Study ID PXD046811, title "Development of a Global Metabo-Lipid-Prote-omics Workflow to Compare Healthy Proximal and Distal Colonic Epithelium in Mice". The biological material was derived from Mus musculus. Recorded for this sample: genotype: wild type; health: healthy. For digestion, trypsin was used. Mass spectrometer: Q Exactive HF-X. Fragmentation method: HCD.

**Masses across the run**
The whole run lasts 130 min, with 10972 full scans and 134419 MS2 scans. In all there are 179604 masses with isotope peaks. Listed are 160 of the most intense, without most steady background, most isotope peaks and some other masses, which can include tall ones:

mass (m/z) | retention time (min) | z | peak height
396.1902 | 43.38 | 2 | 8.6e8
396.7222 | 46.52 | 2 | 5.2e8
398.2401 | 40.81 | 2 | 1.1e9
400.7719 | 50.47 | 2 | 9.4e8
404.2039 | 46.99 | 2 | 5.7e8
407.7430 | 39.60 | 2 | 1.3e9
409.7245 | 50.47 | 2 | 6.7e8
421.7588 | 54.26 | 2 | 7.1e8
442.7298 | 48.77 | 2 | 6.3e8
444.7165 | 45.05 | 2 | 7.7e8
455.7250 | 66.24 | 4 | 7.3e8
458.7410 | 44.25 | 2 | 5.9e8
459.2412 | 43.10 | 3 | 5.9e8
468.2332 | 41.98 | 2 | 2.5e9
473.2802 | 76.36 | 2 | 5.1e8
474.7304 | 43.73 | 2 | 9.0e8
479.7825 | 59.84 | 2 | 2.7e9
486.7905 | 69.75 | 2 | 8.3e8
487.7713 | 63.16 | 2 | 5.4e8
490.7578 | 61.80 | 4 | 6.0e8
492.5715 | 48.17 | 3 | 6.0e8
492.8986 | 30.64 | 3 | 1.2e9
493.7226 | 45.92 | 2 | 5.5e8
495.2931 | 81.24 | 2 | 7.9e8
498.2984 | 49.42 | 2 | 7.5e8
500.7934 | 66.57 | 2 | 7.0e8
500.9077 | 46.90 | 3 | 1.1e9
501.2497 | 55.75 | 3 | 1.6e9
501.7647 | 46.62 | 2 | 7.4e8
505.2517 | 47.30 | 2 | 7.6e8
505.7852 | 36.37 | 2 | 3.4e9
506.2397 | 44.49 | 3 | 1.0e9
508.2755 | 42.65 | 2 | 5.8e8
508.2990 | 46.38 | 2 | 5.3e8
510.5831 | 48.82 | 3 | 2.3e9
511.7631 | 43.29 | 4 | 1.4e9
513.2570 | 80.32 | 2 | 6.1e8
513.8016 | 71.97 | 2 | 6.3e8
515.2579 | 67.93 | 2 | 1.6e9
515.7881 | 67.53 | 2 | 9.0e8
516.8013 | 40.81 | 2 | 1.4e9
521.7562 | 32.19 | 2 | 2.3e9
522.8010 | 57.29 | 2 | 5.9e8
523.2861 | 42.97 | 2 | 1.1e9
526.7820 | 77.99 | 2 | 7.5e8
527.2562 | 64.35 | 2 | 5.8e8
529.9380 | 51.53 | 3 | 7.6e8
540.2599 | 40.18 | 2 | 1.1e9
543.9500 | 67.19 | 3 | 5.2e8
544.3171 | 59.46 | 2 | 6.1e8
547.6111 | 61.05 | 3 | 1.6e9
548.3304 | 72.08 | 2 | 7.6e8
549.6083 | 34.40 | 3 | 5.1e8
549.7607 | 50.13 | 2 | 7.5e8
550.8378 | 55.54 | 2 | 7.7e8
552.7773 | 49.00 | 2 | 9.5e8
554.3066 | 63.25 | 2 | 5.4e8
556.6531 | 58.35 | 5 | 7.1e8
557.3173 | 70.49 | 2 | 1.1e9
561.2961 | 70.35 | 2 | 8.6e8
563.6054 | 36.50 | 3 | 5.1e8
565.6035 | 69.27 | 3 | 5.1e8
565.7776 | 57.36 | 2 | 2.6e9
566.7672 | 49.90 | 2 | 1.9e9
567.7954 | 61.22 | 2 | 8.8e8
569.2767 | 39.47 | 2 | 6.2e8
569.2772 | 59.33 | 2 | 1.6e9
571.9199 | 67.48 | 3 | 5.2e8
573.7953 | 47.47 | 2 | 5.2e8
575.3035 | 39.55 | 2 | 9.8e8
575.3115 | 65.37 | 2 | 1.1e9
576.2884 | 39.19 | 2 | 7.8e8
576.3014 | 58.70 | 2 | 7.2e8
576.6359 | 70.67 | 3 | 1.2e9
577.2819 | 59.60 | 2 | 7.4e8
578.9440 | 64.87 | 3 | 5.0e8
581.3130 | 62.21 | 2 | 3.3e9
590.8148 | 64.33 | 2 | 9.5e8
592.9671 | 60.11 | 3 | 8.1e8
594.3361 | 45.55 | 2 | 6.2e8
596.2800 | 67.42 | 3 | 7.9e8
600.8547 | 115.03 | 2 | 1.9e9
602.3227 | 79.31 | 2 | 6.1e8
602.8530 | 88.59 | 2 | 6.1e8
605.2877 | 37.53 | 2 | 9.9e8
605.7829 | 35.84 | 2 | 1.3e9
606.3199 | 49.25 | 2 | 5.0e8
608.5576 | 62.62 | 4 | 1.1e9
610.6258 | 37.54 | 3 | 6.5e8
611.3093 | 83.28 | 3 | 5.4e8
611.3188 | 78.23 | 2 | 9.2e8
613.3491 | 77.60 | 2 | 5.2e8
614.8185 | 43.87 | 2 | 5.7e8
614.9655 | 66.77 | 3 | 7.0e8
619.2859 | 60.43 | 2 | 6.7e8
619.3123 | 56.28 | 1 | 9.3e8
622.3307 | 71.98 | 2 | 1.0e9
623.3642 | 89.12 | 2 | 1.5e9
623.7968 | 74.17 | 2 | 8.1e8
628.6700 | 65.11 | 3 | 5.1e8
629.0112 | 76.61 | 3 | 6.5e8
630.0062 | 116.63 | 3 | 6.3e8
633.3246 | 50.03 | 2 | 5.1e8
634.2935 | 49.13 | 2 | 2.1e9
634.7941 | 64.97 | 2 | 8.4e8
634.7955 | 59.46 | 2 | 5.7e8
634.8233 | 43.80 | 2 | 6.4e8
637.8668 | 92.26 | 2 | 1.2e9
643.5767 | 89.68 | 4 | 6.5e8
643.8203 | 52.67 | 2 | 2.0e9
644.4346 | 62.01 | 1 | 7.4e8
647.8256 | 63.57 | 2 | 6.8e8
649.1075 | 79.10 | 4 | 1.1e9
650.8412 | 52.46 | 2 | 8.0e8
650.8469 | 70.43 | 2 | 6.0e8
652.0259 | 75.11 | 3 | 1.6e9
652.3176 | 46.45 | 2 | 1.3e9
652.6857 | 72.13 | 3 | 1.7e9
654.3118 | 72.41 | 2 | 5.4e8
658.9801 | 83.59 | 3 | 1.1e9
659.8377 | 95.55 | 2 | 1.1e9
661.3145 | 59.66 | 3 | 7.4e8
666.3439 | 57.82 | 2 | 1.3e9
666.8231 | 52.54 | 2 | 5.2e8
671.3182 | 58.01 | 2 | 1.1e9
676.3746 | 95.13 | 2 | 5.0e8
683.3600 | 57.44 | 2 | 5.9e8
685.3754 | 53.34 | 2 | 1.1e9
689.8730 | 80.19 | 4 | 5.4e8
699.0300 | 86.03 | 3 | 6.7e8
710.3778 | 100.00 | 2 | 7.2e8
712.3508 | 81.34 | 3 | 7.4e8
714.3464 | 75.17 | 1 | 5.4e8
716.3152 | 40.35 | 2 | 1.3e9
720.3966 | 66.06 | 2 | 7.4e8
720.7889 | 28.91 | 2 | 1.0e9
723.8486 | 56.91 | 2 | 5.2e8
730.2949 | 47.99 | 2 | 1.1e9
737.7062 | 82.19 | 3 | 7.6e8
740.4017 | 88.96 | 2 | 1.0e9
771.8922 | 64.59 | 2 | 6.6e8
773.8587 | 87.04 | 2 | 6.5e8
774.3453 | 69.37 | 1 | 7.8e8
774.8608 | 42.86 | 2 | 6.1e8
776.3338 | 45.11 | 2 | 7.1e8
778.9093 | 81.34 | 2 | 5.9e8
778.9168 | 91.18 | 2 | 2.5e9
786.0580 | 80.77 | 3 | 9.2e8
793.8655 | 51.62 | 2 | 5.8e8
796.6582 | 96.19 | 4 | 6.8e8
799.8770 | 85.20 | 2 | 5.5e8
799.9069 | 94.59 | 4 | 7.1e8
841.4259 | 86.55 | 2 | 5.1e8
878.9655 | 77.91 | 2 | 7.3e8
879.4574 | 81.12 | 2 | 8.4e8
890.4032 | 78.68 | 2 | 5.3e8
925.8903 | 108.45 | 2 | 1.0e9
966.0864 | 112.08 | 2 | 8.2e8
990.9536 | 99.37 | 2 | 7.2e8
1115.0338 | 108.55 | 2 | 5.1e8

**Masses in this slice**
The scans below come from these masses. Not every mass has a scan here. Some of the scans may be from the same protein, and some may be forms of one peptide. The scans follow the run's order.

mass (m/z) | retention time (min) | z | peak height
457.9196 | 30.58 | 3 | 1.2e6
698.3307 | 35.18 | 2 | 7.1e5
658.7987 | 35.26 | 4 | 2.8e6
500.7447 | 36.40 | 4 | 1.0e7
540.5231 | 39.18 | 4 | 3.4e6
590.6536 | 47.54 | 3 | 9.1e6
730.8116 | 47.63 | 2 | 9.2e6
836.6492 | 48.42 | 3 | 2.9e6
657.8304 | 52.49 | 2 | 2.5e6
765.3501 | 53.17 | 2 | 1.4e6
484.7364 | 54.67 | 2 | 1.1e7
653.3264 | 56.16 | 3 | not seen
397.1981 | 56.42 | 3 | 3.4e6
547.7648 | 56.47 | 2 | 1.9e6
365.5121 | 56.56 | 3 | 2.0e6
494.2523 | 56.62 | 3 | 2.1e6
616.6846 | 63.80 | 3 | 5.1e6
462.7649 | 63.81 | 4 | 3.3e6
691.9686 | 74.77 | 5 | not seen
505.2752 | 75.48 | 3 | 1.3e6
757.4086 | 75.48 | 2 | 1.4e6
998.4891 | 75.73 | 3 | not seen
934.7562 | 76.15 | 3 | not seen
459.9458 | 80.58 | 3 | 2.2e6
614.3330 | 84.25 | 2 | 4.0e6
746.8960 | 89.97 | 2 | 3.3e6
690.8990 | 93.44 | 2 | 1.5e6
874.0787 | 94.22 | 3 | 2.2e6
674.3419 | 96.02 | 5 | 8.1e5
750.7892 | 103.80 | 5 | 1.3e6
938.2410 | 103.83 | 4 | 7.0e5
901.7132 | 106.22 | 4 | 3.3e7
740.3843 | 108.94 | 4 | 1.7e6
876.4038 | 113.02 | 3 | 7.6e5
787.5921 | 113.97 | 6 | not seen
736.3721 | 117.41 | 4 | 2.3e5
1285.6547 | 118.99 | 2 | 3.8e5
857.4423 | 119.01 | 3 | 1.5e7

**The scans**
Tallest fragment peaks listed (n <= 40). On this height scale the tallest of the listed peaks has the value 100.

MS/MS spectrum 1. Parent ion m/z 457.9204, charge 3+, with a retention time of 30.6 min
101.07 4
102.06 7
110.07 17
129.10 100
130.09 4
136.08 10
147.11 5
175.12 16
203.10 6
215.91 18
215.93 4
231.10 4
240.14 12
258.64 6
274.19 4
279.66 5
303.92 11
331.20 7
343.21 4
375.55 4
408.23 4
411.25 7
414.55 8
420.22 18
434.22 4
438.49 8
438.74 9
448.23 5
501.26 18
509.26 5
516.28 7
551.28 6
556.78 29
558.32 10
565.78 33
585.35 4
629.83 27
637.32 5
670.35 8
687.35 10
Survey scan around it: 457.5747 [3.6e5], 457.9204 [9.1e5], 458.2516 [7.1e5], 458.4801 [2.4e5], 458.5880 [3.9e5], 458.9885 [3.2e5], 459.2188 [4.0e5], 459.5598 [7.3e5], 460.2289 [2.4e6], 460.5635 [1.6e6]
Putative peptide: IKEGEKEFHVR
Confidence: 99%
Protein: Platelet-activating factor acetylhydrolase 2, cytoplasmic (Pafah2, Q8VDG7)
Ions assigned: 565.78 -> y9^2; 556.78 -> y9-H2O^2; 629.83 -> y10^2; 420.22 -> y10^3; 501.26 -> y8^2; 110.07 -> immonium H; 175.12 -> y1; 687.35 -> y5; 558.32 -> y4; 102.06 -> immonium E; 411.25 -> y3; 279.66 -> y4^2; 274.19 -> y2; 408.23 -> y6^2

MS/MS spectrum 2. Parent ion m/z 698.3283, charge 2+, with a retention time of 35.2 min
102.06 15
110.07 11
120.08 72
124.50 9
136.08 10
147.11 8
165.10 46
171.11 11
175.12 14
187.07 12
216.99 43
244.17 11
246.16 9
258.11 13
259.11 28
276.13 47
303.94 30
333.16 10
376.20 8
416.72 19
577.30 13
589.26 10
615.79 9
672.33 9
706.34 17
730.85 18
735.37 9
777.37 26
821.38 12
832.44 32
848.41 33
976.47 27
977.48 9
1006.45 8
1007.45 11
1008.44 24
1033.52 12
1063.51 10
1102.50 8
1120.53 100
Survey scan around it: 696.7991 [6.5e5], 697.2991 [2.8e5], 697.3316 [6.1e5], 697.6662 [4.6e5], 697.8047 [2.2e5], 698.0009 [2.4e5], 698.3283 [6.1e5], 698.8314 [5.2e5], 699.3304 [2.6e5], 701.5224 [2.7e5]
Putative peptide: FQGSGAAAETTEAR
Confidence: 99%
Protein: Histone-lysine N-methyltransferase SETD1A (Setd1a, E9PYH6)
Ions assigned: 1120.53 -> y12; 120.08 -> immonium F; 276.13 -> b2; 848.41 -> y8; 259.11 -> b2-NH3; 976.47 -> y10; 777.37 -> y7; 706.34 -> y6; 102.06 -> immonium E; 175.12 -> y1; 577.30 -> y5; 333.16 -> b3; 1063.51 -> y11; 246.16 -> y2; 615.79 -> y13-H2O^2

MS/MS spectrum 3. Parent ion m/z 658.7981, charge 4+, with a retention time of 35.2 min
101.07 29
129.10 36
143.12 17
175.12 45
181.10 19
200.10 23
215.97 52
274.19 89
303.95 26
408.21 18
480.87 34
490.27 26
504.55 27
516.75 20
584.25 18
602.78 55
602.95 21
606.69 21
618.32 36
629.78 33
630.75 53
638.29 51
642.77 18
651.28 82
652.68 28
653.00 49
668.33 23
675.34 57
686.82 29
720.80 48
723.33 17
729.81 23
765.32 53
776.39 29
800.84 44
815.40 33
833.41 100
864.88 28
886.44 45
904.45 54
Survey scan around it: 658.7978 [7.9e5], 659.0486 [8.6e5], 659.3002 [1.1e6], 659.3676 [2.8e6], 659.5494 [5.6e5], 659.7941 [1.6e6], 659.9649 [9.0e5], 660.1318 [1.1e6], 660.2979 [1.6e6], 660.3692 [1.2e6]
Putative peptide: GLKEHC[Carbamidomethyl]TGGC[Carbamidomethyl]C[Carbamidomethyl]PTAAQAGTGQTDVR
Confidence: 99%
Protein: Tenascin XB (Tnxb, A0A5F8MPH8)
Ions assigned: 833.41 -> y8; 274.19 -> y2; 675.34 -> y6; 904.45 -> y9; 630.75 -> b11^2; 765.32 -> b14^2; 720.80 -> b13-H2O^2; 175.12 -> y1; 886.44 -> y9-H2O; 800.84 -> b15^2; 618.32 -> y5; 815.40 -> y8-H2O; 101.07 -> immonium Q; 776.39 -> y7; 864.88 -> b16^2; 490.27 -> y4; 729.81 -> b13^2; 200.10 -> AQ internal; 584.25 -> y22^4; 408.21 -> y8-H2O^2; 143.12 -> a2

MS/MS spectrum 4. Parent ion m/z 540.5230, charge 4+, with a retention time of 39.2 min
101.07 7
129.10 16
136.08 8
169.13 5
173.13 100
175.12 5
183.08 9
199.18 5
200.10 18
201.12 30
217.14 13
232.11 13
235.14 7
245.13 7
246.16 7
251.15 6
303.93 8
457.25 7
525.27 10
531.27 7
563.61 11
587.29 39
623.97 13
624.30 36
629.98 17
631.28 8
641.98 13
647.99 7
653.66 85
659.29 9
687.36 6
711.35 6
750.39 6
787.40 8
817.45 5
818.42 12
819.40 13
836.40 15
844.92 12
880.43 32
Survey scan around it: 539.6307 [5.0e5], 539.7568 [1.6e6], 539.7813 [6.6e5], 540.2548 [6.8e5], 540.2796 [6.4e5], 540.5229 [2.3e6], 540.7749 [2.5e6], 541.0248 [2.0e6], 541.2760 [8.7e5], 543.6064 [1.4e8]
Putative peptide: not identified

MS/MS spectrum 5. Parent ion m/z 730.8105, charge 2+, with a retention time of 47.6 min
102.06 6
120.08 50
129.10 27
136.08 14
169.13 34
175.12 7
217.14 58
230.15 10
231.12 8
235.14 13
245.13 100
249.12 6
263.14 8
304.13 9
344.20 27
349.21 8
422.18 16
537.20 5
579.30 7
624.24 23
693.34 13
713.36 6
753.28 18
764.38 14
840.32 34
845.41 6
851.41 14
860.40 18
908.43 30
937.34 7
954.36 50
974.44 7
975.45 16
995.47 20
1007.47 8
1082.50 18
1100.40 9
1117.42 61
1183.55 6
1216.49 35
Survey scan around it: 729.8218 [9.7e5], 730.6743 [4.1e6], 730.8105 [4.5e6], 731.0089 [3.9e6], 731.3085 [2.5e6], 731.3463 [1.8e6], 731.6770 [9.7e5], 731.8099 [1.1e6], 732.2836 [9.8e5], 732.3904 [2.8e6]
Putative peptide: LMVYNSESDSC[Carbamidomethyl]R
Confidence: 99%
Protein: Golgi reassembly-stacking protein 1 (Gorasp1, Q91X51)
Ions assigned: 245.13 -> b2; 1117.42 -> y9; 217.14 -> a2; 954.36 -> y8; 1216.49 -> y10; 840.32 -> y7; 344.20 -> b3; 624.24 -> y5; 753.28 -> y6; 422.18 -> y3; 136.08 -> immonium Y; 235.14 -> VY-CO internal; 1100.40 -> y9-NH3; 231.12 -> MV internal; 263.14 -> VY internal; 937.34 -> y8-NH3; 175.12 -> y1; 102.06 -> immonium E

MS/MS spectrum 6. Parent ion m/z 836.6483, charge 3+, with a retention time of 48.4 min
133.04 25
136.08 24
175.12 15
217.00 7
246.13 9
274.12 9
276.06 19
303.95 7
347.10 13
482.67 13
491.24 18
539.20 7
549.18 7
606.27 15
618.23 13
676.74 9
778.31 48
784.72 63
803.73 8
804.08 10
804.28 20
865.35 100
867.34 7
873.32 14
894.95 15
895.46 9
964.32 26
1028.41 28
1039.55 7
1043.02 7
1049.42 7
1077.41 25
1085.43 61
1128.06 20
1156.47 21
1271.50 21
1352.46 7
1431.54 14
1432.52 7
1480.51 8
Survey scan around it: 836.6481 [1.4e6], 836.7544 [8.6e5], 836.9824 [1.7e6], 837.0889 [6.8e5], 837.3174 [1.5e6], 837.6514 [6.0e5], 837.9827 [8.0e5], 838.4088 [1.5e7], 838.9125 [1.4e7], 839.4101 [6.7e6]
Putative peptide: GRC[Carbamidomethyl]EDGEC[Carbamidomethyl]IC[Carbamidomethyl]DAGYSGDDC[Carbamidomethyl]GVR
Confidence: 99%
Protein: Tenascin XB (Tnxb, A0A5F8MPH8)
Ions assigned: 865.35 -> y8; 1085.43 -> y10; 778.31 -> y7; 1028.41 -> y9; 964.32 -> b8; 133.04 -> immonium C(cam); 1077.41 -> b9; 136.08 -> immonium Y; 1271.50 -> y12; 1156.47 -> y11; 276.06 -> C[Carbamidomethyl]D internal; 491.24 -> y4; 606.27 -> y5; 175.12 -> y1; 1431.54 -> y13; 618.23 -> b5; 347.10 -> GEC[Carbamidomethyl] internal; 482.67 -> b8^2; 676.74 -> b11^2; 274.12 -> C[Carbamidomethyl]I internal; 246.13 -> y4^2; 1480.51 -> b13; 539.20 -> b9^2; 1049.42 -> a9; 549.18 -> C[Carbamidomethyl]IC[Carbamidomethyl]D internal; 1352.46 -> b11

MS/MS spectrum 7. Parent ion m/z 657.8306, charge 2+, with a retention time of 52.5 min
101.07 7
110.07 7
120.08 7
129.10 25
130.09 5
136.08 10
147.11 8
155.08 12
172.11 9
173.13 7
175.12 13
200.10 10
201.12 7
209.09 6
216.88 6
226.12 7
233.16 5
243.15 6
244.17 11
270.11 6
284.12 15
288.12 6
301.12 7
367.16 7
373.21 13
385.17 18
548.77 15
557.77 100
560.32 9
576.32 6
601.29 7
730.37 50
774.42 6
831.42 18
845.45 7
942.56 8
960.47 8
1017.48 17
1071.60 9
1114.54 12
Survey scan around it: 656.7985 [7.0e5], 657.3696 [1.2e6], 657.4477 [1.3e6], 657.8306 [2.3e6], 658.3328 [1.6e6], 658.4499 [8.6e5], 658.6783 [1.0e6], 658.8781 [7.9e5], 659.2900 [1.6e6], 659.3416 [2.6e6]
Putative peptide: LSPGETPEESLR
Confidence: 99%
Protein: Phostensin (Ppp1r18, Q8BQ30)
Ions assigned: 557.77 -> y10^2; 730.37 -> y6; 385.17 -> PGET internal; 831.42 -> y7; 1017.48 -> y9; 548.77 -> y10-H2O^2; 284.12 -> PGE internal; 175.12 -> y1; 1114.54 -> y10; 155.08 -> PG internal; 960.47 -> y8; 173.13 -> a2; 601.29 -> y11^2; 201.12 -> b2; 288.12 -> GET internal; 270.11 -> GET-H2O internal

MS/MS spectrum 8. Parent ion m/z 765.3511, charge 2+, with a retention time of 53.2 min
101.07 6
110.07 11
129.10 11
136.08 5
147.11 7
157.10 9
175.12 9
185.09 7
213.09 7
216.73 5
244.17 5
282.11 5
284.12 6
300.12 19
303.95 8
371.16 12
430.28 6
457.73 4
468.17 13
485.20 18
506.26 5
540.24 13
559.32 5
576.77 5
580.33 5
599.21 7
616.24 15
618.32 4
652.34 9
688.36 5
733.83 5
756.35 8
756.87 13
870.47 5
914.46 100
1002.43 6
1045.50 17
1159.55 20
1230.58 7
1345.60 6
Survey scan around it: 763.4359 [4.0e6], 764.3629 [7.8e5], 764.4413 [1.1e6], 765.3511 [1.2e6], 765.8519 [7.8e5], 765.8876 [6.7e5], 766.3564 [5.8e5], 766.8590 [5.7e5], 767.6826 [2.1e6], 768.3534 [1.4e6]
Putative peptide: SPDANMPEEEGVVR
Confidence: 99%
Protein: CapZ-interacting protein (Rcsd1, Q3UZA1)
Ions assigned: 914.46 -> y8; 1159.55 -> y10; 300.12 -> b3; 485.20 -> b5; 1045.50 -> y9; 616.24 -> b6; 468.17 -> b5-NH3; 371.16 -> b4; 175.12 -> y1; 157.10 -> a2; 756.35 -> precursor-H2O^2; 599.21 -> b6-NH3; 1230.58 -> y11; 213.09 -> PD internal; 185.09 -> b2; 284.12 -> PDA internal; 1345.60 -> y12; 430.28 -> y4; 282.11 -> b3-H2O; 688.36 -> y6; 559.32 -> y5; 457.73 -> y8^2

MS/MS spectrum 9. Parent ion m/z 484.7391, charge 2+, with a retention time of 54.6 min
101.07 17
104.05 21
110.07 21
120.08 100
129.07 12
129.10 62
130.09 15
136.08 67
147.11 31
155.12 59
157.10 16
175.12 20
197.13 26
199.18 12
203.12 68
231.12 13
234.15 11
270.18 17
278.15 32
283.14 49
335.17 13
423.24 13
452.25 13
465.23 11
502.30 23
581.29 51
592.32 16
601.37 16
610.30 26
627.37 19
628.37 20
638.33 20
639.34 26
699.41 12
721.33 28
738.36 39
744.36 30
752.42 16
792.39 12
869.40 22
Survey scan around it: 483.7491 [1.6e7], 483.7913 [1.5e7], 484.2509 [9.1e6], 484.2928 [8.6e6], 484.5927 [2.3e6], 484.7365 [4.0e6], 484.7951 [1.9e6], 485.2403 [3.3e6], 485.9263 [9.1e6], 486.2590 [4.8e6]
Putative peptide: VMQFQGMK
Confidence: 99%
Protein: Legumain (Lgmn, O89017)
Ions assigned: 120.08 -> immonium F; 203.12 -> a2; 129.10 -> y1-H2O; 738.36 -> y6; 278.15 -> y2; 147.11 -> y1; 721.33 -> y6-NH3; 610.30 -> y5; 869.40 -> y7; 104.05 -> immonium M; 101.07 -> immonium Q; 130.09 -> y1-NH3; 335.17 -> y3; 231.12 -> b2

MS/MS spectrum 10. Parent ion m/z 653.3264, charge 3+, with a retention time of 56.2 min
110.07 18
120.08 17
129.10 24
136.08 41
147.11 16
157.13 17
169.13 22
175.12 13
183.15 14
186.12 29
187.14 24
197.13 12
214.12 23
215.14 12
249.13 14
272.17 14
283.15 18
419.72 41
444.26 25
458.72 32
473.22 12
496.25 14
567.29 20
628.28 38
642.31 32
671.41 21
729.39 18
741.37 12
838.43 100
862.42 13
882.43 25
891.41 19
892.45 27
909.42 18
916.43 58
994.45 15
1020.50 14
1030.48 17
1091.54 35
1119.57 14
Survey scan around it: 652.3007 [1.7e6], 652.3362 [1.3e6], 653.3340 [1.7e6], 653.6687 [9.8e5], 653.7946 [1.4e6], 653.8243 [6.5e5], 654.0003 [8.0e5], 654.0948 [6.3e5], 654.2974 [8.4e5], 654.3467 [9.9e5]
Putative peptide: VPGHEDQVTISGLEPDHK
Confidence: 90%
Protein: Tenascin XB (Tnxb, A0A5F8MPH8)
Ions assigned: 882.43 -> y8; 129.10 -> y1-H2O; 169.13 -> a2; 110.07 -> immonium H; 147.11 -> y1; 496.25 -> y4; 473.22 -> b9-H2O^2; 197.13 -> b2
Looks chimeric with: YAHQQPPSPLPVYSSSAK, 3+, precursor 653.00. Ions: 628.28 -> b5; 642.31 -> y6; 838.43 -> y8; 909.42 -> b8

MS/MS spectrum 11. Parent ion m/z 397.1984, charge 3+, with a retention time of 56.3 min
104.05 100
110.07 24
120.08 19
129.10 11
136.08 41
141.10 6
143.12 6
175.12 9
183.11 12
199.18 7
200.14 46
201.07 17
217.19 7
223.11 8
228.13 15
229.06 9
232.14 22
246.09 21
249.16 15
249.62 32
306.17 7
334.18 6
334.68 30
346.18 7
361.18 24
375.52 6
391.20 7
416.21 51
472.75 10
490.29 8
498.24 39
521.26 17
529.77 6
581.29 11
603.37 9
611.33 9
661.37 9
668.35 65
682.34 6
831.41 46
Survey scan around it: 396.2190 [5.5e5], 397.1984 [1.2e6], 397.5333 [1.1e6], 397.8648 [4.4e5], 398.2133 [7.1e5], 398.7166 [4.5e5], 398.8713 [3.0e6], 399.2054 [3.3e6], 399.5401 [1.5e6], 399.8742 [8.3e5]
Putative peptide: MNLYGLHEGR
Confidence: 99%
Protein: Tenascin XB (Tnxb, A0A5F8MPH8)
Ions assigned: 104.05 -> immonium M; 668.35 -> y6; 416.21 -> y7^2; 200.14 -> NL-CO internal; 831.41 -> y7; 136.08 -> immonium Y; 498.24 -> y4; 249.62 -> y4^2; 334.68 -> y6^2; 110.07 -> immonium H; 361.18 -> y3; 232.14 -> y2; 246.09 -> b2; 521.26 -> y9-NH3^2; 228.13 -> NL internal; 472.75 -> y8^2; 611.33 -> y5; 175.12 -> y1; 229.06 -> b2-NH3; 306.17 -> y5^2; 391.20 -> precursor-H2O^3; 529.77 -> y9^2; 334.18 -> LYG internal

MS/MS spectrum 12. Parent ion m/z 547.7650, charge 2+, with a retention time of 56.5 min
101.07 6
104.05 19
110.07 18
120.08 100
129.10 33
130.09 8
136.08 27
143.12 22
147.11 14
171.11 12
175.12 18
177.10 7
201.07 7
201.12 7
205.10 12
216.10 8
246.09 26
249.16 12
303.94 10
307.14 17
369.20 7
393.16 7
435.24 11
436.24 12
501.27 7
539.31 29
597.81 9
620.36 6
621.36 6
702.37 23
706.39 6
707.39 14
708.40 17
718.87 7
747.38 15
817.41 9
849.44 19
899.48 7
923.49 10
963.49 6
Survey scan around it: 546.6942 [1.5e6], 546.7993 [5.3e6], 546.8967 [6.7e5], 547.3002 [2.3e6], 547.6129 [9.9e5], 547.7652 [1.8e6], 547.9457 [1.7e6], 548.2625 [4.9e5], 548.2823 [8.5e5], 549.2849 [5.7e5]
Putative peptide: MNFYGLHGR
Confidence: 99%
Protein: Tenascin XB (Tnxb, A0A5F8MPH8)
Ions assigned: 120.08 -> immonium F; 539.31 -> y5; 136.08 -> immonium Y; 246.09 -> b2; 702.37 -> y6; 143.12 -> GL-CO internal; 849.44 -> y7; 104.05 -> immonium M; 110.07 -> immonium H; 175.12 -> y1; 171.11 -> GL internal; 369.20 -> y3; 393.16 -> b3; 963.49 -> y8

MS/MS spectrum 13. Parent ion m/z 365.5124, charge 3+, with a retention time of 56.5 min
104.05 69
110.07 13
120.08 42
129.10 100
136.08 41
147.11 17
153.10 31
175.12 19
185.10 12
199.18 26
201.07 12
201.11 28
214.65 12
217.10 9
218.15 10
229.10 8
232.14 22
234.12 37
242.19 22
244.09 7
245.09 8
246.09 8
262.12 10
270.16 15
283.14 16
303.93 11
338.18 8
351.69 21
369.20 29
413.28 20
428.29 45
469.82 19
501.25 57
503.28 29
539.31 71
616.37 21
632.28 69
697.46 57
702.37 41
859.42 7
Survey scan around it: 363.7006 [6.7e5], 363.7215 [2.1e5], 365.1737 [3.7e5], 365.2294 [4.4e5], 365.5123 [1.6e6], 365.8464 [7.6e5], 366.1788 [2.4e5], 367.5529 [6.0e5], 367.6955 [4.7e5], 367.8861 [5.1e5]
Same neutral mass as scan 12, at another charge and at about the same time. Shared peaks include scan 12's b2, y1, y3, y5 and y6.
Putative peptide: MNFYGLHGR
Confidence: 99%
Protein: Tenascin XB (Tnxb, A0A5F8MPH8)
Ions assigned: 539.31 -> y5; 104.05 -> immonium M; 120.08 -> immonium F; 702.37 -> y6; 136.08 -> immonium Y; 369.20 -> y3; 232.14 -> y2; 351.69 -> y6^2; 175.12 -> y1; 270.16 -> y5^2; 110.07 -> immonium H; 185.10 -> y3^2; 246.09 -> b2

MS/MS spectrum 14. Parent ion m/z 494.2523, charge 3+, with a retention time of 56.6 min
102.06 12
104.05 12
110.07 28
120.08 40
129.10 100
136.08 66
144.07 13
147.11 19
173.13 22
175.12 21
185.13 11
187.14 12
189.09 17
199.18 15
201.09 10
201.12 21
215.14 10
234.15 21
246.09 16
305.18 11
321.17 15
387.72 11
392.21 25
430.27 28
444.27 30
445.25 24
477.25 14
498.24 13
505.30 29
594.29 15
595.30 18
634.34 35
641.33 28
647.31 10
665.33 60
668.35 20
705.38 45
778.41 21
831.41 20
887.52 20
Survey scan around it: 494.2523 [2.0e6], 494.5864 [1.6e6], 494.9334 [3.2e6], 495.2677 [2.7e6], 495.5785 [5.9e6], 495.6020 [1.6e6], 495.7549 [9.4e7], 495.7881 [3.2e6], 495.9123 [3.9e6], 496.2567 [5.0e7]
Relative to scan 11, this peptide measures about 291.16 Da heavier. The peaks in common include scan 11's y1, y4, y6 and y7.
Putative peptide: YKMNLYGLHEGR
Confidence: 90%
Protein: Tenascin XB (Tnxb, A0A5F8MPH8)
Ions assigned: 136.08 -> immonium Y; 110.07 -> immonium H; 175.12 -> y1; 668.35 -> y6; 831.41 -> y7; 595.30 -> y10^2; 498.24 -> y4; 104.05 -> immonium M; 102.06 -> immonium E

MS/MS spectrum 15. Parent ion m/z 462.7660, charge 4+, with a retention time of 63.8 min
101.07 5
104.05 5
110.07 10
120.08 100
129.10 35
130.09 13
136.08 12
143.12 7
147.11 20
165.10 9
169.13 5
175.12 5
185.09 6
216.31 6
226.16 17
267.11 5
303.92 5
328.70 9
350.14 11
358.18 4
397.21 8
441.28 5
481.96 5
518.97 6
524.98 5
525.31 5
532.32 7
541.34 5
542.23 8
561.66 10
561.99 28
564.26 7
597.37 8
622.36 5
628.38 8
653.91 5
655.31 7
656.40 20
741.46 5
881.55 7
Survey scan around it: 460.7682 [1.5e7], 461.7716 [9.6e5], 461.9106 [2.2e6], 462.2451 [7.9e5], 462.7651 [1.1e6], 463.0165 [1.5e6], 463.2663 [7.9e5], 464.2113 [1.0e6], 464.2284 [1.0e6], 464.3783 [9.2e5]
Putative peptide: FQEHIIQAPKPVEAIK
Confidence: 90%
Protein: Cysteine and histidine-rich domain-containing protein 1 (Chordc1, Q9D1P4)
Ions assigned: 120.08 -> immonium F; 129.10 -> y1-H2O; 147.11 -> y1; 656.40 -> y6; 226.16 -> PK internal; 130.09 -> y1-NH3; 110.07 -> immonium H; 328.70 -> y6^2; 597.37 -> y11^2; 542.23 -> b4; 397.21 -> PVEA internal; 532.32 -> y10-NH3^2; 655.31 -> b5; 881.55 -> y8; 525.31 -> y14^3+i; 101.07 -> immonium Q; 653.91 -> y12^2; 441.28 -> y8^2; 481.96 -> y13^3; 267.11 -> EH internal; 524.98 -> y14^3; 622.36 -> PKPVEA internal

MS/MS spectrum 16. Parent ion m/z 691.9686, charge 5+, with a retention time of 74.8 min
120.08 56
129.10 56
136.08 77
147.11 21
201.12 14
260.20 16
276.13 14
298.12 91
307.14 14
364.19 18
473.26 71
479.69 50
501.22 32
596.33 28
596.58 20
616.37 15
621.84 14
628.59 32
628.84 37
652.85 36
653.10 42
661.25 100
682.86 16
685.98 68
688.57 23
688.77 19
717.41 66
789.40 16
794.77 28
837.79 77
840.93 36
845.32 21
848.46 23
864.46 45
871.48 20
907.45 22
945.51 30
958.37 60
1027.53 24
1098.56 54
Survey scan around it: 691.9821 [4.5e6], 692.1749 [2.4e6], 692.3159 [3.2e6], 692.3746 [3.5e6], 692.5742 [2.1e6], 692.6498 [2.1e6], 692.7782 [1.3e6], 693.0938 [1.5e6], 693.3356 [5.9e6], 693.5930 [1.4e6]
Putative peptide: FQEHIIQAPKPVEAIKRPSPDEPMTNLELK
Confidence: 90%
Protein: Cysteine and histidine-rich domain-containing protein 1 (Chordc1, Q9D1P4)
Ions assigned: 837.79 -> b22^3; 473.26 -> y8^2; 717.41 -> y6; 129.10 -> y1-H2O; 120.08 -> immonium F; 945.51 -> y8; 794.77 -> b21^3; 688.57 -> precursor-NH3^5; 848.46 -> y7; 147.11 -> y1; 688.77 -> precursor-NH3^5+i; 260.20 -> y2; 616.37 -> y5; 276.13 -> b2

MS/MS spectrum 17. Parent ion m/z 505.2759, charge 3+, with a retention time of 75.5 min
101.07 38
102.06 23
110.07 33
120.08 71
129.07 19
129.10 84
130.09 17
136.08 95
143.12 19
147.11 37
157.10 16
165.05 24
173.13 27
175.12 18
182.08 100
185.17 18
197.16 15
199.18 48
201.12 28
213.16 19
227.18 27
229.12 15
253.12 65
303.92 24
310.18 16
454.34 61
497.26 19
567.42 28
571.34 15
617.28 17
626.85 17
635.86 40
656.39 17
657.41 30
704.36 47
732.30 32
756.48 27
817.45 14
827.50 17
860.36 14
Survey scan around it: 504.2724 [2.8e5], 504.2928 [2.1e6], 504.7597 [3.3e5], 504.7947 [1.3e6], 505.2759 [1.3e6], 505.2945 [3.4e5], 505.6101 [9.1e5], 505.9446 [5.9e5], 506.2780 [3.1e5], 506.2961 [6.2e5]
Putative peptide: KLVILSQDC[Carbamidomethyl]FYK
Confidence: 99%
Protein: Uridine-cytidine kinase 1 (Uck1, P52623)
Ions assigned: 136.08 -> immonium Y; 129.10 -> y1-H2O; 120.08 -> immonium F; 454.34 -> b4; 101.07 -> immonium Q; 147.11 -> y1; 732.30 -> y5; 567.42 -> b5; 130.09 -> y1-NH3; 617.28 -> y4; 310.18 -> y2; 860.36 -> y6

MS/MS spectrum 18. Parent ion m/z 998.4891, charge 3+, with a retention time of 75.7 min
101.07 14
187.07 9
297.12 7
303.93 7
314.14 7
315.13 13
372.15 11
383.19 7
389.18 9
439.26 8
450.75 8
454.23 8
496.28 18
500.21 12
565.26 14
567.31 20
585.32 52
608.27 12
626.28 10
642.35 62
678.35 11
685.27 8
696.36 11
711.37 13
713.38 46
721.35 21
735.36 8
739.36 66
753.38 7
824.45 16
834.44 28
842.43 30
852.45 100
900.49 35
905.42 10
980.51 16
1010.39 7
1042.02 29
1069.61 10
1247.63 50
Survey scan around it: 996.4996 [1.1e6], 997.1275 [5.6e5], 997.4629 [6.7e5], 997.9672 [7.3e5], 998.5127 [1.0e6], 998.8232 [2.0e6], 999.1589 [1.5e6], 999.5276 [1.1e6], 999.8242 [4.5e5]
Putative peptide: DAQGQPQSVPIEGDENEVTVPGLESNRK
Confidence: 60%
Lower-ranked matches: anything else (40%)
Protein: Tenascin XB (Tnxb, A0A5F8MPH8), if the peptide is right
Ions assigned: 1247.63 -> y23^2; 900.49 -> y8; 1042.02 -> y19^2; 101.07 -> immonium Q; 315.13 -> b3; 500.21 -> b5; 372.15 -> b4; 187.07 -> b2; 439.26 -> VPIE internal; 450.75 -> y8^2; 297.12 -> b3-H2O; 314.14 -> QGQ internal

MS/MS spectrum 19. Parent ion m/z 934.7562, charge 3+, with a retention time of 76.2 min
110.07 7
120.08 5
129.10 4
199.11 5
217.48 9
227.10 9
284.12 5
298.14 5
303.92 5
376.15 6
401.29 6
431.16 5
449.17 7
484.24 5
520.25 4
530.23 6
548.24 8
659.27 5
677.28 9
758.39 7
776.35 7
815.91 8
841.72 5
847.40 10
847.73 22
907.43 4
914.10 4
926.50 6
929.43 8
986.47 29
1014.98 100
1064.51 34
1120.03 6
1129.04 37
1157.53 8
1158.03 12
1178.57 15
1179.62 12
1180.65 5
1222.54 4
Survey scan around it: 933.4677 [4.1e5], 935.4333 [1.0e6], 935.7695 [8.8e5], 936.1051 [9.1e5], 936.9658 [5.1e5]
Putative peptide: FDPEANSDDAC[Carbamidomethyl]TYHPGVPVFHDALK
Confidence: 60%
Lower-ranked matches: anything else (40%)
Protein: Cysteine and histidine-rich domain-containing protein 1 (Chordc1, Q9D1P4), if the peptide is right
Ions assigned: 1158.03 -> y21^2+i; 1157.53 -> y21^2; 110.07 -> immonium H; 926.50 -> y8; 120.08 -> immonium F; 129.10 -> y1-H2O

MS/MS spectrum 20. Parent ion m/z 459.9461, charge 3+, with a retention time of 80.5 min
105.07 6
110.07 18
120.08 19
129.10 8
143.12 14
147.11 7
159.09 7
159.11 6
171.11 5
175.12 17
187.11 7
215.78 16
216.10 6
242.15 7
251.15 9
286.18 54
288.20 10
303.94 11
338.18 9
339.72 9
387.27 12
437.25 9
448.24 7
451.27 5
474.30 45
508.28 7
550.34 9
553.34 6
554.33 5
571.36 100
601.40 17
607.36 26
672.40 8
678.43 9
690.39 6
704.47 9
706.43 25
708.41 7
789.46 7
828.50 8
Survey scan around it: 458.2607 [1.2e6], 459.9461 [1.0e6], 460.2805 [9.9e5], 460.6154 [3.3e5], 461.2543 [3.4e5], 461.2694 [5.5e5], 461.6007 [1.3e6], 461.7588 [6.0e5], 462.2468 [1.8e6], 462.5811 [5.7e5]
Putative peptide: VSLHLGVTPSVLR
Confidence: 99%
Protein: Tripeptidyl-peptidase 1 (Tpp1, O89023)
Ions assigned: 571.36 -> y5; 286.18 -> y5^2; 474.30 -> y4; 607.36 -> b6; 706.43 -> b7; 110.07 -> immonium H; 175.12 -> y1; 143.12 -> LG-CO internal; 387.27 -> y3; 288.20 -> y2; 437.25 -> b4; 338.18 -> SLH internal; 251.15 -> LH internal; 550.34 -> b5; 678.43 -> a7; 828.50 -> y8; 672.40 -> y6; 187.11 -> b2; 789.46 -> b8-H2O; 553.34 -> y5-H2O; 159.11 -> a2; 451.27 -> SLHL internal; 171.11 -> LG internal; 554.33 -> y5-NH3

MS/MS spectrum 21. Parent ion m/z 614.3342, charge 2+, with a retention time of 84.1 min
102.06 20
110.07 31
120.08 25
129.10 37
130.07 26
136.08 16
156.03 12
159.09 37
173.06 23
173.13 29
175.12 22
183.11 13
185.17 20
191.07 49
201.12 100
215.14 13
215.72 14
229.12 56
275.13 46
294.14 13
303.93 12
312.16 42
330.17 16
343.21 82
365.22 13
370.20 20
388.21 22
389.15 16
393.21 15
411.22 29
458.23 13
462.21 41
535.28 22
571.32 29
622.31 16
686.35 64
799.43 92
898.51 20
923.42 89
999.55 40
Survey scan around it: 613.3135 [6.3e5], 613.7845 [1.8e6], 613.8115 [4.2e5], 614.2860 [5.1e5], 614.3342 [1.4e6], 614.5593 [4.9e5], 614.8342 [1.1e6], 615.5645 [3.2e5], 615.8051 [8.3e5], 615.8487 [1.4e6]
Putative peptide: EVTVLDLDPAR
Confidence: 99%
Protein: Tenascin XB (Tnxb, A0A5F8MPH8)
Ions assigned: 201.12 -> a2; 799.43 -> y7; 343.21 -> y3; 686.35 -> y6; 229.12 -> b2; 312.16 -> b3-H2O; 999.55 -> y9; 571.32 -> y5; 411.22 -> b4-H2O; 175.12 -> y1; 898.51 -> y8; 102.06 -> a1; 330.17 -> b3; 458.23 -> y4

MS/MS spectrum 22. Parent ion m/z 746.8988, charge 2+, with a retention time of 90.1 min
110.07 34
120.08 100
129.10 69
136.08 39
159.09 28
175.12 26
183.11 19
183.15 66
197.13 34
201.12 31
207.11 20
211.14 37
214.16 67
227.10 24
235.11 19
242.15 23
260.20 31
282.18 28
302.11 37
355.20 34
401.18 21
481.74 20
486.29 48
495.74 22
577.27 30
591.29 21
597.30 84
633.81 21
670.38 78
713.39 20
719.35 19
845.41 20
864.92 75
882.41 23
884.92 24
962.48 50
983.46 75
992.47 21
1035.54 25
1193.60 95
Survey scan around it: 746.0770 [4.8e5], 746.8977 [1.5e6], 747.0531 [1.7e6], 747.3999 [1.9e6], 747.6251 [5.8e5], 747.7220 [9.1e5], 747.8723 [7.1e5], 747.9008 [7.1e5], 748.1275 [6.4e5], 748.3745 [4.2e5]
Putative peptide: ISVPITYQGIMDR
Confidence: 99%
Protein: Tenascin XB (Tnxb, A0A5F8MPH8)
Ions assigned: 1193.60 -> y10; 597.30 -> y10^2; 983.46 -> y8; 136.08 -> immonium Y; 201.12 -> b2; 282.18 -> b3-H2O; 175.12 -> y1; 882.41 -> y7; 591.29 -> y5; 183.11 -> b2-H2O; 719.35 -> y6

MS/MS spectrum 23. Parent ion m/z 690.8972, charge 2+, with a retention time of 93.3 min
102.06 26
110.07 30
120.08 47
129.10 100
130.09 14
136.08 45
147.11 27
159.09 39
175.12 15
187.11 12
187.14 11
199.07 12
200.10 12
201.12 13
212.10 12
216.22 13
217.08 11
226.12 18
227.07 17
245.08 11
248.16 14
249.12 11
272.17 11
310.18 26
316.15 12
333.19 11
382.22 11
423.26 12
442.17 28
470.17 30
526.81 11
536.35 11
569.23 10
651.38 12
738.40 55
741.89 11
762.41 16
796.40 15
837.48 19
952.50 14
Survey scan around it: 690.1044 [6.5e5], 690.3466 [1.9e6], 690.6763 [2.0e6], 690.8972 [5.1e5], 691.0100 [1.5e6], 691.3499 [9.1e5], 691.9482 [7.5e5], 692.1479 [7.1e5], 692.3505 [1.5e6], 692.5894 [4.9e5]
Putative peptide: none found

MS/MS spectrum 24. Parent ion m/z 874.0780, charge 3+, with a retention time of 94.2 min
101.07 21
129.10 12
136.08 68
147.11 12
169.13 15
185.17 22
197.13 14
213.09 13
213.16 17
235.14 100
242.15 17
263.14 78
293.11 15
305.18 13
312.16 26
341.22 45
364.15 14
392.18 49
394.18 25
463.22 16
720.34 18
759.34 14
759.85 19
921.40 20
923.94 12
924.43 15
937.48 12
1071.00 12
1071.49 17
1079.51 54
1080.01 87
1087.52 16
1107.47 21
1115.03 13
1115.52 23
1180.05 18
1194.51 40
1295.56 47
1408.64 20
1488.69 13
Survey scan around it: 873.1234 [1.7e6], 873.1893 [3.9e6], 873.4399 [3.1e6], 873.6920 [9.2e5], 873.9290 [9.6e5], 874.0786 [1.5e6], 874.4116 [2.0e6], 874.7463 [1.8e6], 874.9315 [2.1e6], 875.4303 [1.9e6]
Putative peptide: VYEAPDVMNLSQWSLQHEVSC[Carbamidomethyl]K
Confidence: 90%
Protein: Nucleoporin SEH1 (Seh1l, Q8R2U0)
Ions assigned: 235.14 -> a2; 1080.01 -> y18^2+i; 263.14 -> b2; 136.08 -> immonium Y; 1079.51 -> y18^2; 392.18 -> b3; 312.16 -> PDV internal; 394.18 -> y3; 1115.52 -> y19^2+i; 101.07 -> immonium Q; 1071.49 -> y18-NH3^2+i; 242.15 -> LQ internal; 1087.52 -> y9; 463.22 -> b4; 293.11 -> YE internal; 759.34 -> y6; 364.15 -> YEA internal; 1115.03 -> y19^2; 213.09 -> PD internal; 1488.69 -> y12; 129.10 -> y1-H2O; 147.11 -> y1; 1071.00 -> y18-NH3^2; 923.94 -> y15^2
Looks chimeric with: VLQLTSWDEDAWASK, 2+, precursor 874.93. Ions: 213.16 -> b2; 305.18 -> y3; 341.22 -> b3; 921.40 -> y8; 1107.47 -> y9; 1194.51 -> y10; 1295.56 -> y11; 1408.64 -> y12

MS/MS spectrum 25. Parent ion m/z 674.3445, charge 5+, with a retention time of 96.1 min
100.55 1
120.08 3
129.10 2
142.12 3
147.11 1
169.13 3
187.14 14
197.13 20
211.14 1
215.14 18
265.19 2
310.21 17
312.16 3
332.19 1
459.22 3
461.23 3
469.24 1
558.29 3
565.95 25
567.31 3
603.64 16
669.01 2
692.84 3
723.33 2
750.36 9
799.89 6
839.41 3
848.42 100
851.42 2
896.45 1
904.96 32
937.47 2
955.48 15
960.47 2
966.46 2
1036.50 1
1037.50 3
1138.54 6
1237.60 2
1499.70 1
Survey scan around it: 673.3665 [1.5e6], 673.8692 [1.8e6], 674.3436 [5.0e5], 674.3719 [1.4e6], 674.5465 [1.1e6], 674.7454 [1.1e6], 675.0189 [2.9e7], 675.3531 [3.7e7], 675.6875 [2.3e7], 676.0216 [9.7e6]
Putative peptide: SGPRDHVFIYFTDHGATGILVFPNDDLHVK
Confidence: 60%
Lower-ranked matches: anything else (40%)
Protein: Legumain (Lgmn, O89017), if the peptide is right
Ions assigned: 120.08 -> immonium F; 937.47 -> y8; 129.10 -> y1-H2O; 1036.50 -> b19^2; 469.24 -> y8^2; 147.11 -> y1

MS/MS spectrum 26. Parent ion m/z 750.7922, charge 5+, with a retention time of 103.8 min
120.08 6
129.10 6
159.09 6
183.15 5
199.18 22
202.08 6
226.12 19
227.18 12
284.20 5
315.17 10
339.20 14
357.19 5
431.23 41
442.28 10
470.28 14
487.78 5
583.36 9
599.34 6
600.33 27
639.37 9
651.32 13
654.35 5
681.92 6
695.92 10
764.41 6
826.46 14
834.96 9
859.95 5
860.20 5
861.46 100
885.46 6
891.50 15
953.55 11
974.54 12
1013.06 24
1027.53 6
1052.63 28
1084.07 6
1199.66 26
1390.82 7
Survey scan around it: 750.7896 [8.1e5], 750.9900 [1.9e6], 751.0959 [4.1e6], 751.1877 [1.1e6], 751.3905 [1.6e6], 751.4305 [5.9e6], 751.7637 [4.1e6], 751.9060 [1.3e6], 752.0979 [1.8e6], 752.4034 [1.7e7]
Putative peptide: NSLPELSQVEANSTLLNVHIVFEGEKEFHQNVK
Confidence: 60%
Lower-ranked matches: anything else (40%)
Protein: Cysteine and histidine-rich domain-containing protein 1 (Chordc1, Q9D1P4), if the peptide is right
Ions assigned: 861.46 -> y22^3; 315.17 -> b3; 129.10 -> y1-H2O; 120.08 -> immonium F; 202.08 -> b2; 1027.53 -> y17^2; 1084.07 -> y18^2; 654.35 -> b6
Looks chimeric with: LLGWIQNKVPQLPITNFNR, 3+, precursor 751.10. Ions: 227.18 -> b2; 284.20 -> b3; 470.28 -> b4; 583.36 -> b5; 651.32 -> y5; 764.41 -> y6; 974.54 -> y8; 1052.63 -> b9; 1199.66 -> y10; 1390.82 -> b12

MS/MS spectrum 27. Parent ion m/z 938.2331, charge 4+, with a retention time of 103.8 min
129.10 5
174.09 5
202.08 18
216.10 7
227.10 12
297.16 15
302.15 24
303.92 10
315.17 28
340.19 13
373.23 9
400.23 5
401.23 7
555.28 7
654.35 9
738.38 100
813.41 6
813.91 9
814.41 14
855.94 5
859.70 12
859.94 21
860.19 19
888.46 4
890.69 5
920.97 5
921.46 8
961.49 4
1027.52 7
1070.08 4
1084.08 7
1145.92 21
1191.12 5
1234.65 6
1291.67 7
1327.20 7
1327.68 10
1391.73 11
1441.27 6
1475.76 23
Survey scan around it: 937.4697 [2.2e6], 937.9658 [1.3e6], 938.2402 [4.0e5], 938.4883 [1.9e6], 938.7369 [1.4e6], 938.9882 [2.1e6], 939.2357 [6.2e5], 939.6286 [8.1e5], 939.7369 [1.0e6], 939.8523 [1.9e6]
Putative peptide: NSLPELSQVEANSTLLNVHIVFEGEKEFHQNVK
Confidence: 90%
Protein: Cysteine and histidine-rich domain-containing protein 1 (Chordc1, Q9D1P4)
Ions assigned: 315.17 -> b3; 859.94 -> y30^4+i; 1145.92 -> y30^3; 860.19 -> y30^4+2i; 202.08 -> b2; 297.16 -> b3-H2O; 340.19 -> LPE internal; 859.70 -> y30^4; 1391.73 -> y24^2; 654.35 -> b6; 921.46 -> y15^2+i; 1291.67 -> y22^2; 1027.52 -> y17^2; 1084.08 -> y18^2; 555.28 -> PELSQ internal; 1327.20 -> y23^2; 1234.65 -> y21^2; 1441.27 -> y25^2; 920.97 -> y15^2; 129.10 -> y1-H2O; 1191.12 -> y20^2; 174.09 -> a2; 961.49 -> y16-H2O^2

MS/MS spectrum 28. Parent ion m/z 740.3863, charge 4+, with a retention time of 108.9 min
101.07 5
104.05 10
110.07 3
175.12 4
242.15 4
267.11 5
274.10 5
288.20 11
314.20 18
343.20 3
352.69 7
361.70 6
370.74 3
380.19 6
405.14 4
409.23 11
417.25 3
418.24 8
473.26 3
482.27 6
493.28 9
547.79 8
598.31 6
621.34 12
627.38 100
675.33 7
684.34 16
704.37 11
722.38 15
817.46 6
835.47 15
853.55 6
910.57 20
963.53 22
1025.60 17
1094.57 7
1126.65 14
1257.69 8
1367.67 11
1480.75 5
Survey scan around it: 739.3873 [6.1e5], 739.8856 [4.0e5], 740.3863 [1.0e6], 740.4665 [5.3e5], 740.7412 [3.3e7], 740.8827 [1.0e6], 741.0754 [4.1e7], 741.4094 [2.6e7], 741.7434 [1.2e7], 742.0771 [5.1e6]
Putative peptide: no peptide assigned

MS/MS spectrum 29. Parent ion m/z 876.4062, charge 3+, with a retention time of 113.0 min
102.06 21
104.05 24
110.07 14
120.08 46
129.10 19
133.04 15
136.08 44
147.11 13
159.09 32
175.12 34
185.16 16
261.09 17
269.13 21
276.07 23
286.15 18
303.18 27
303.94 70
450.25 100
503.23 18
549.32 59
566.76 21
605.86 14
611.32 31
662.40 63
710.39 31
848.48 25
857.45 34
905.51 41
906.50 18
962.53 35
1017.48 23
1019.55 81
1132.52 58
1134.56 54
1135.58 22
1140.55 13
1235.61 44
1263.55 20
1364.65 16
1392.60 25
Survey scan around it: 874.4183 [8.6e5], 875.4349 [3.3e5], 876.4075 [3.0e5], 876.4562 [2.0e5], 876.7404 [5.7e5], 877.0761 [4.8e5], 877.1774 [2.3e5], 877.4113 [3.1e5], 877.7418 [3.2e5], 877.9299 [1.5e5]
Putative peptide: ERPLDVFC[Carbamidomethyl]DMETDGGGWLVFQR
Confidence: 99%
Protein: Tenascin XB (Tnxb, A0A5F8MPH8)
Ions assigned: 450.25 -> y3; 1019.55 -> y9; 662.40 -> y5; 549.32 -> y4; 1132.52 -> b9; 1134.56 -> y10; 120.08 -> immonium F; 1235.61 -> y11; 905.51 -> y7; 962.53 -> y8; 857.45 -> b7; 175.12 -> y1; 159.09 -> immonium W; 611.32 -> b5; 710.39 -> b6; 303.18 -> y2; 1392.60 -> b11; 848.48 -> y6; 104.05 -> immonium M; 276.07 -> C[Carbamidomethyl]D internal; 1017.48 -> b8; 566.76 -> b9^2; 269.13 -> b2-NH3; 102.06 -> a1; 1263.55 -> b10; 286.15 -> b2; 261.09 -> ME internal; 1364.65 -> y12; 133.04 -> immonium C(cam)

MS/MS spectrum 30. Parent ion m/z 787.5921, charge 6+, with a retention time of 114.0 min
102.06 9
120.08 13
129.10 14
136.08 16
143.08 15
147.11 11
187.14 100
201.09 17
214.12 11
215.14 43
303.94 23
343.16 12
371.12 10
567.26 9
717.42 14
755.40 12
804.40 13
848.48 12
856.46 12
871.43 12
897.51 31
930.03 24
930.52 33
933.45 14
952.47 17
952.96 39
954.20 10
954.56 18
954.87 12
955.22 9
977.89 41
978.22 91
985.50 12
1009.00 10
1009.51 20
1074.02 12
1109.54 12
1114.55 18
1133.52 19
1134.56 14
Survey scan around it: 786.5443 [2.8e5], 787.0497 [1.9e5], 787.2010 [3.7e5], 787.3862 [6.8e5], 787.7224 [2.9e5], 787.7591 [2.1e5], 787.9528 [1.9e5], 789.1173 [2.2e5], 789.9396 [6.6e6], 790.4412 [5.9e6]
Putative peptide: none found

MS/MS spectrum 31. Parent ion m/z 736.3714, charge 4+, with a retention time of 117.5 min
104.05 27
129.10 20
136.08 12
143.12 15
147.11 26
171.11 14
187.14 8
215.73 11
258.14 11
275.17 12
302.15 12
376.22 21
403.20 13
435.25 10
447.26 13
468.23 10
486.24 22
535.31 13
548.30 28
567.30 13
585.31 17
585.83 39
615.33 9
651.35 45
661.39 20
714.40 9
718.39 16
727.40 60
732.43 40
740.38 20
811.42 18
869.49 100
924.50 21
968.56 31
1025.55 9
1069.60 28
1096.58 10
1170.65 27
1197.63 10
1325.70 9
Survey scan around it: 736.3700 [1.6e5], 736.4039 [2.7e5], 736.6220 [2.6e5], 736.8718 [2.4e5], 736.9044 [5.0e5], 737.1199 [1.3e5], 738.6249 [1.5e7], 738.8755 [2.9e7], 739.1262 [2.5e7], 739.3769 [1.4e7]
Putative peptide: VRIDMYADGTQDLMMMIAVAPFKTPK
Confidence: 60%
Lower-ranked matches: anything else (40%)
Protein: Glutathione S-transferase A4 (Gsta4, P24472), if the peptide is right
Ions assigned: 104.05 -> immonium M; 147.11 -> y1; 129.10 -> y1-H2O; 136.08 -> immonium Y; 615.33 -> b5

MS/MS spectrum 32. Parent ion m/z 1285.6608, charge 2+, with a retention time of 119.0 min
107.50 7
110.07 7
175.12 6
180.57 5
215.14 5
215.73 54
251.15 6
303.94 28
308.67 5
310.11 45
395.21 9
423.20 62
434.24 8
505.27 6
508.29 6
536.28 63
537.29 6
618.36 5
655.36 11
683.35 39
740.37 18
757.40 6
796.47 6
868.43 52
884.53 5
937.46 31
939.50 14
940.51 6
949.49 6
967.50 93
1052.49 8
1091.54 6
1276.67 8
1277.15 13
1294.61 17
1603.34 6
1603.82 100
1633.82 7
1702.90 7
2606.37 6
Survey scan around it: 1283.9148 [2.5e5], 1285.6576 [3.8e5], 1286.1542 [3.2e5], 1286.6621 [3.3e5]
Putative peptide: DGHLLFGQVPLVEIDGMMLTQTR
Confidence: 99%
Protein: Glutathione S-transferase A4 (Gsta4, P24472)
Ions assigned: 1603.82 -> y14; 967.50 -> b9; 536.28 -> b5; 423.20 -> b4; 868.43 -> b8; 310.11 -> b3; 683.35 -> b6; 937.46 -> y8; 740.37 -> b7; 1294.61 -> y11; 939.50 -> a9; 1277.15 -> precursor-NH3^2; 655.36 -> a6; 395.21 -> a4; 1276.67 -> precursor-H2O^2; 1052.49 -> y9; 110.07 -> immonium H; 1702.90 -> y15; 949.49 -> b9-H2O; 505.27 -> y4; 175.12 -> y1; 251.15 -> HL internal; 215.14 -> LT internal; 618.36 -> y5

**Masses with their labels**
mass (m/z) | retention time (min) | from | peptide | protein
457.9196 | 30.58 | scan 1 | IKEGEKEFHVR | Pafah2
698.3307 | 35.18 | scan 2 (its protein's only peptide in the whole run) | FQGSGAAAETTEAR | Setd1a (rests on one peptide)
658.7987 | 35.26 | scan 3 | GLKEHC[Carbamidomethyl]TGGC[Carbamidomethyl]C[Carbamidomethyl]PTAAQAGTGQTDVR | Tnxb
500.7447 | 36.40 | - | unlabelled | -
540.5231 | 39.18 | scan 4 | unlabelled | -
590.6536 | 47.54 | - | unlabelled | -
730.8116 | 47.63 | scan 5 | LMVYNSESDSC[Carbamidomethyl]R | Gorasp1
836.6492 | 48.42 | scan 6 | GRC[Carbamidomethyl]EDGEC[Carbamidomethyl]IC[Carbamidomethyl]DAGYSGDDC[Carbamidomethyl]GVR | Tnxb
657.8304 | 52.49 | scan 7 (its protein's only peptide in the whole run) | LSPGETPEESLR | Ppp1r18 (rests on one peptide)
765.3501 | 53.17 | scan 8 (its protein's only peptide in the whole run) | SPDANMPEEEGVVR | Rcsd1 (rests on one peptide)
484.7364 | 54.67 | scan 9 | VMQFQGMK | Lgmn
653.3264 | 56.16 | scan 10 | VPGHEDQVTISGLEPDHK | Tnxb
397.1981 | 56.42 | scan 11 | MNLYGLHEGR | Tnxb
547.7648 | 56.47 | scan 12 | MNFYGLHGR | Tnxb
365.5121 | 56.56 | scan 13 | MNFYGLHGR | Tnxb
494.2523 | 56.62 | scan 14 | YKMNLYGLHEGR | Tnxb
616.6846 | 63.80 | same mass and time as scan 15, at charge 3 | FQEHIIQAPKPVEAIK | Chordc1
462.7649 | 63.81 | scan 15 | FQEHIIQAPKPVEAIK | Chordc1
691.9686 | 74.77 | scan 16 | FQEHIIQAPKPVEAIKRPSPDEPMTNLELK | Chordc1
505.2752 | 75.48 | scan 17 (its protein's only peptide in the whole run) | KLVILSQDC[Carbamidomethyl]FYK | Uck1 (rests on one peptide)
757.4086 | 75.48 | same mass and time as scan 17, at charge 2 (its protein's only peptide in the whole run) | KLVILSQDC[Carbamidomethyl]FYK | Uck1 (rests on one peptide)
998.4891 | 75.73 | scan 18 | DAQGQPQSVPIEGDENEVTVPGLESNRK (uncertain) | Tnxb, if the peptide is right
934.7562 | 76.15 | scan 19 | FDPEANSDDAC[Carbamidomethyl]TYHPGVPVFHDALK (uncertain) | Chordc1, if the peptide is right
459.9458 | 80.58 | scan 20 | VSLHLGVTPSVLR | Tpp1
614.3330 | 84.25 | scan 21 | EVTVLDLDPAR | Tnxb
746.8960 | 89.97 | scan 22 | ISVPITYQGIMDR | Tnxb
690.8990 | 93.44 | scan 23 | unlabelled | -
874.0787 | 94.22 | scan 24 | VYEAPDVMNLSQWSLQHEVSC[Carbamidomethyl]K | Seh1l
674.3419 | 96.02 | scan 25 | SGPRDHVFIYFTDHGATGILVFPNDDLHVK (uncertain) | Lgmn, if the peptide is right
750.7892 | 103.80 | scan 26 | NSLPELSQVEANSTLLNVHIVFEGEKEFHQNVK (uncertain) | Chordc1, if the peptide is right
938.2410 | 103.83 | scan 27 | NSLPELSQVEANSTLLNVHIVFEGEKEFHQNVK | Chordc1
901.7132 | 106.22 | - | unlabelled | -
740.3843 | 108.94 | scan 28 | unlabelled | -
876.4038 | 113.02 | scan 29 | ERPLDVFC[Carbamidomethyl]DMETDGGGWLVFQR | Tnxb
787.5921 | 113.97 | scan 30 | unlabelled | -
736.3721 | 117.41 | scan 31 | VRIDMYADGTQDLMMMIAVAPFKTPK (uncertain) | Gsta4, if the peptide is right
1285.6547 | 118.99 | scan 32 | DGHLLFGQVPLVEIDGMMLTQTR | Gsta4
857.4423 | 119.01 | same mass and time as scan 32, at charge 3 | DGHLLFGQVPLVEIDGMMLTQTR | Gsta4

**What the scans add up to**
- Scans 3, 6, 10, 11, 12, 13, 14, 21, 22 and 29: 9 peptides of Tenascin XB (Tnxb, A0A5F8MPH8). These scans cover residues 105-129, 368-389, 1268-1280, 1641-1658, 1852-1862, 1866-1874, 2481-2492 and 4165-4186 of its 4356 residues. Scan 18 may belong here too.
- Scans 15, 16 and 27: 3 peptides of Cysteine and histidine-rich domain-containing protein 1 (Chordc1, Q9D1P4). These scans cover residues 92-121 and 249-281 of its 331 residues. Scans 19 and 26 may belong here too.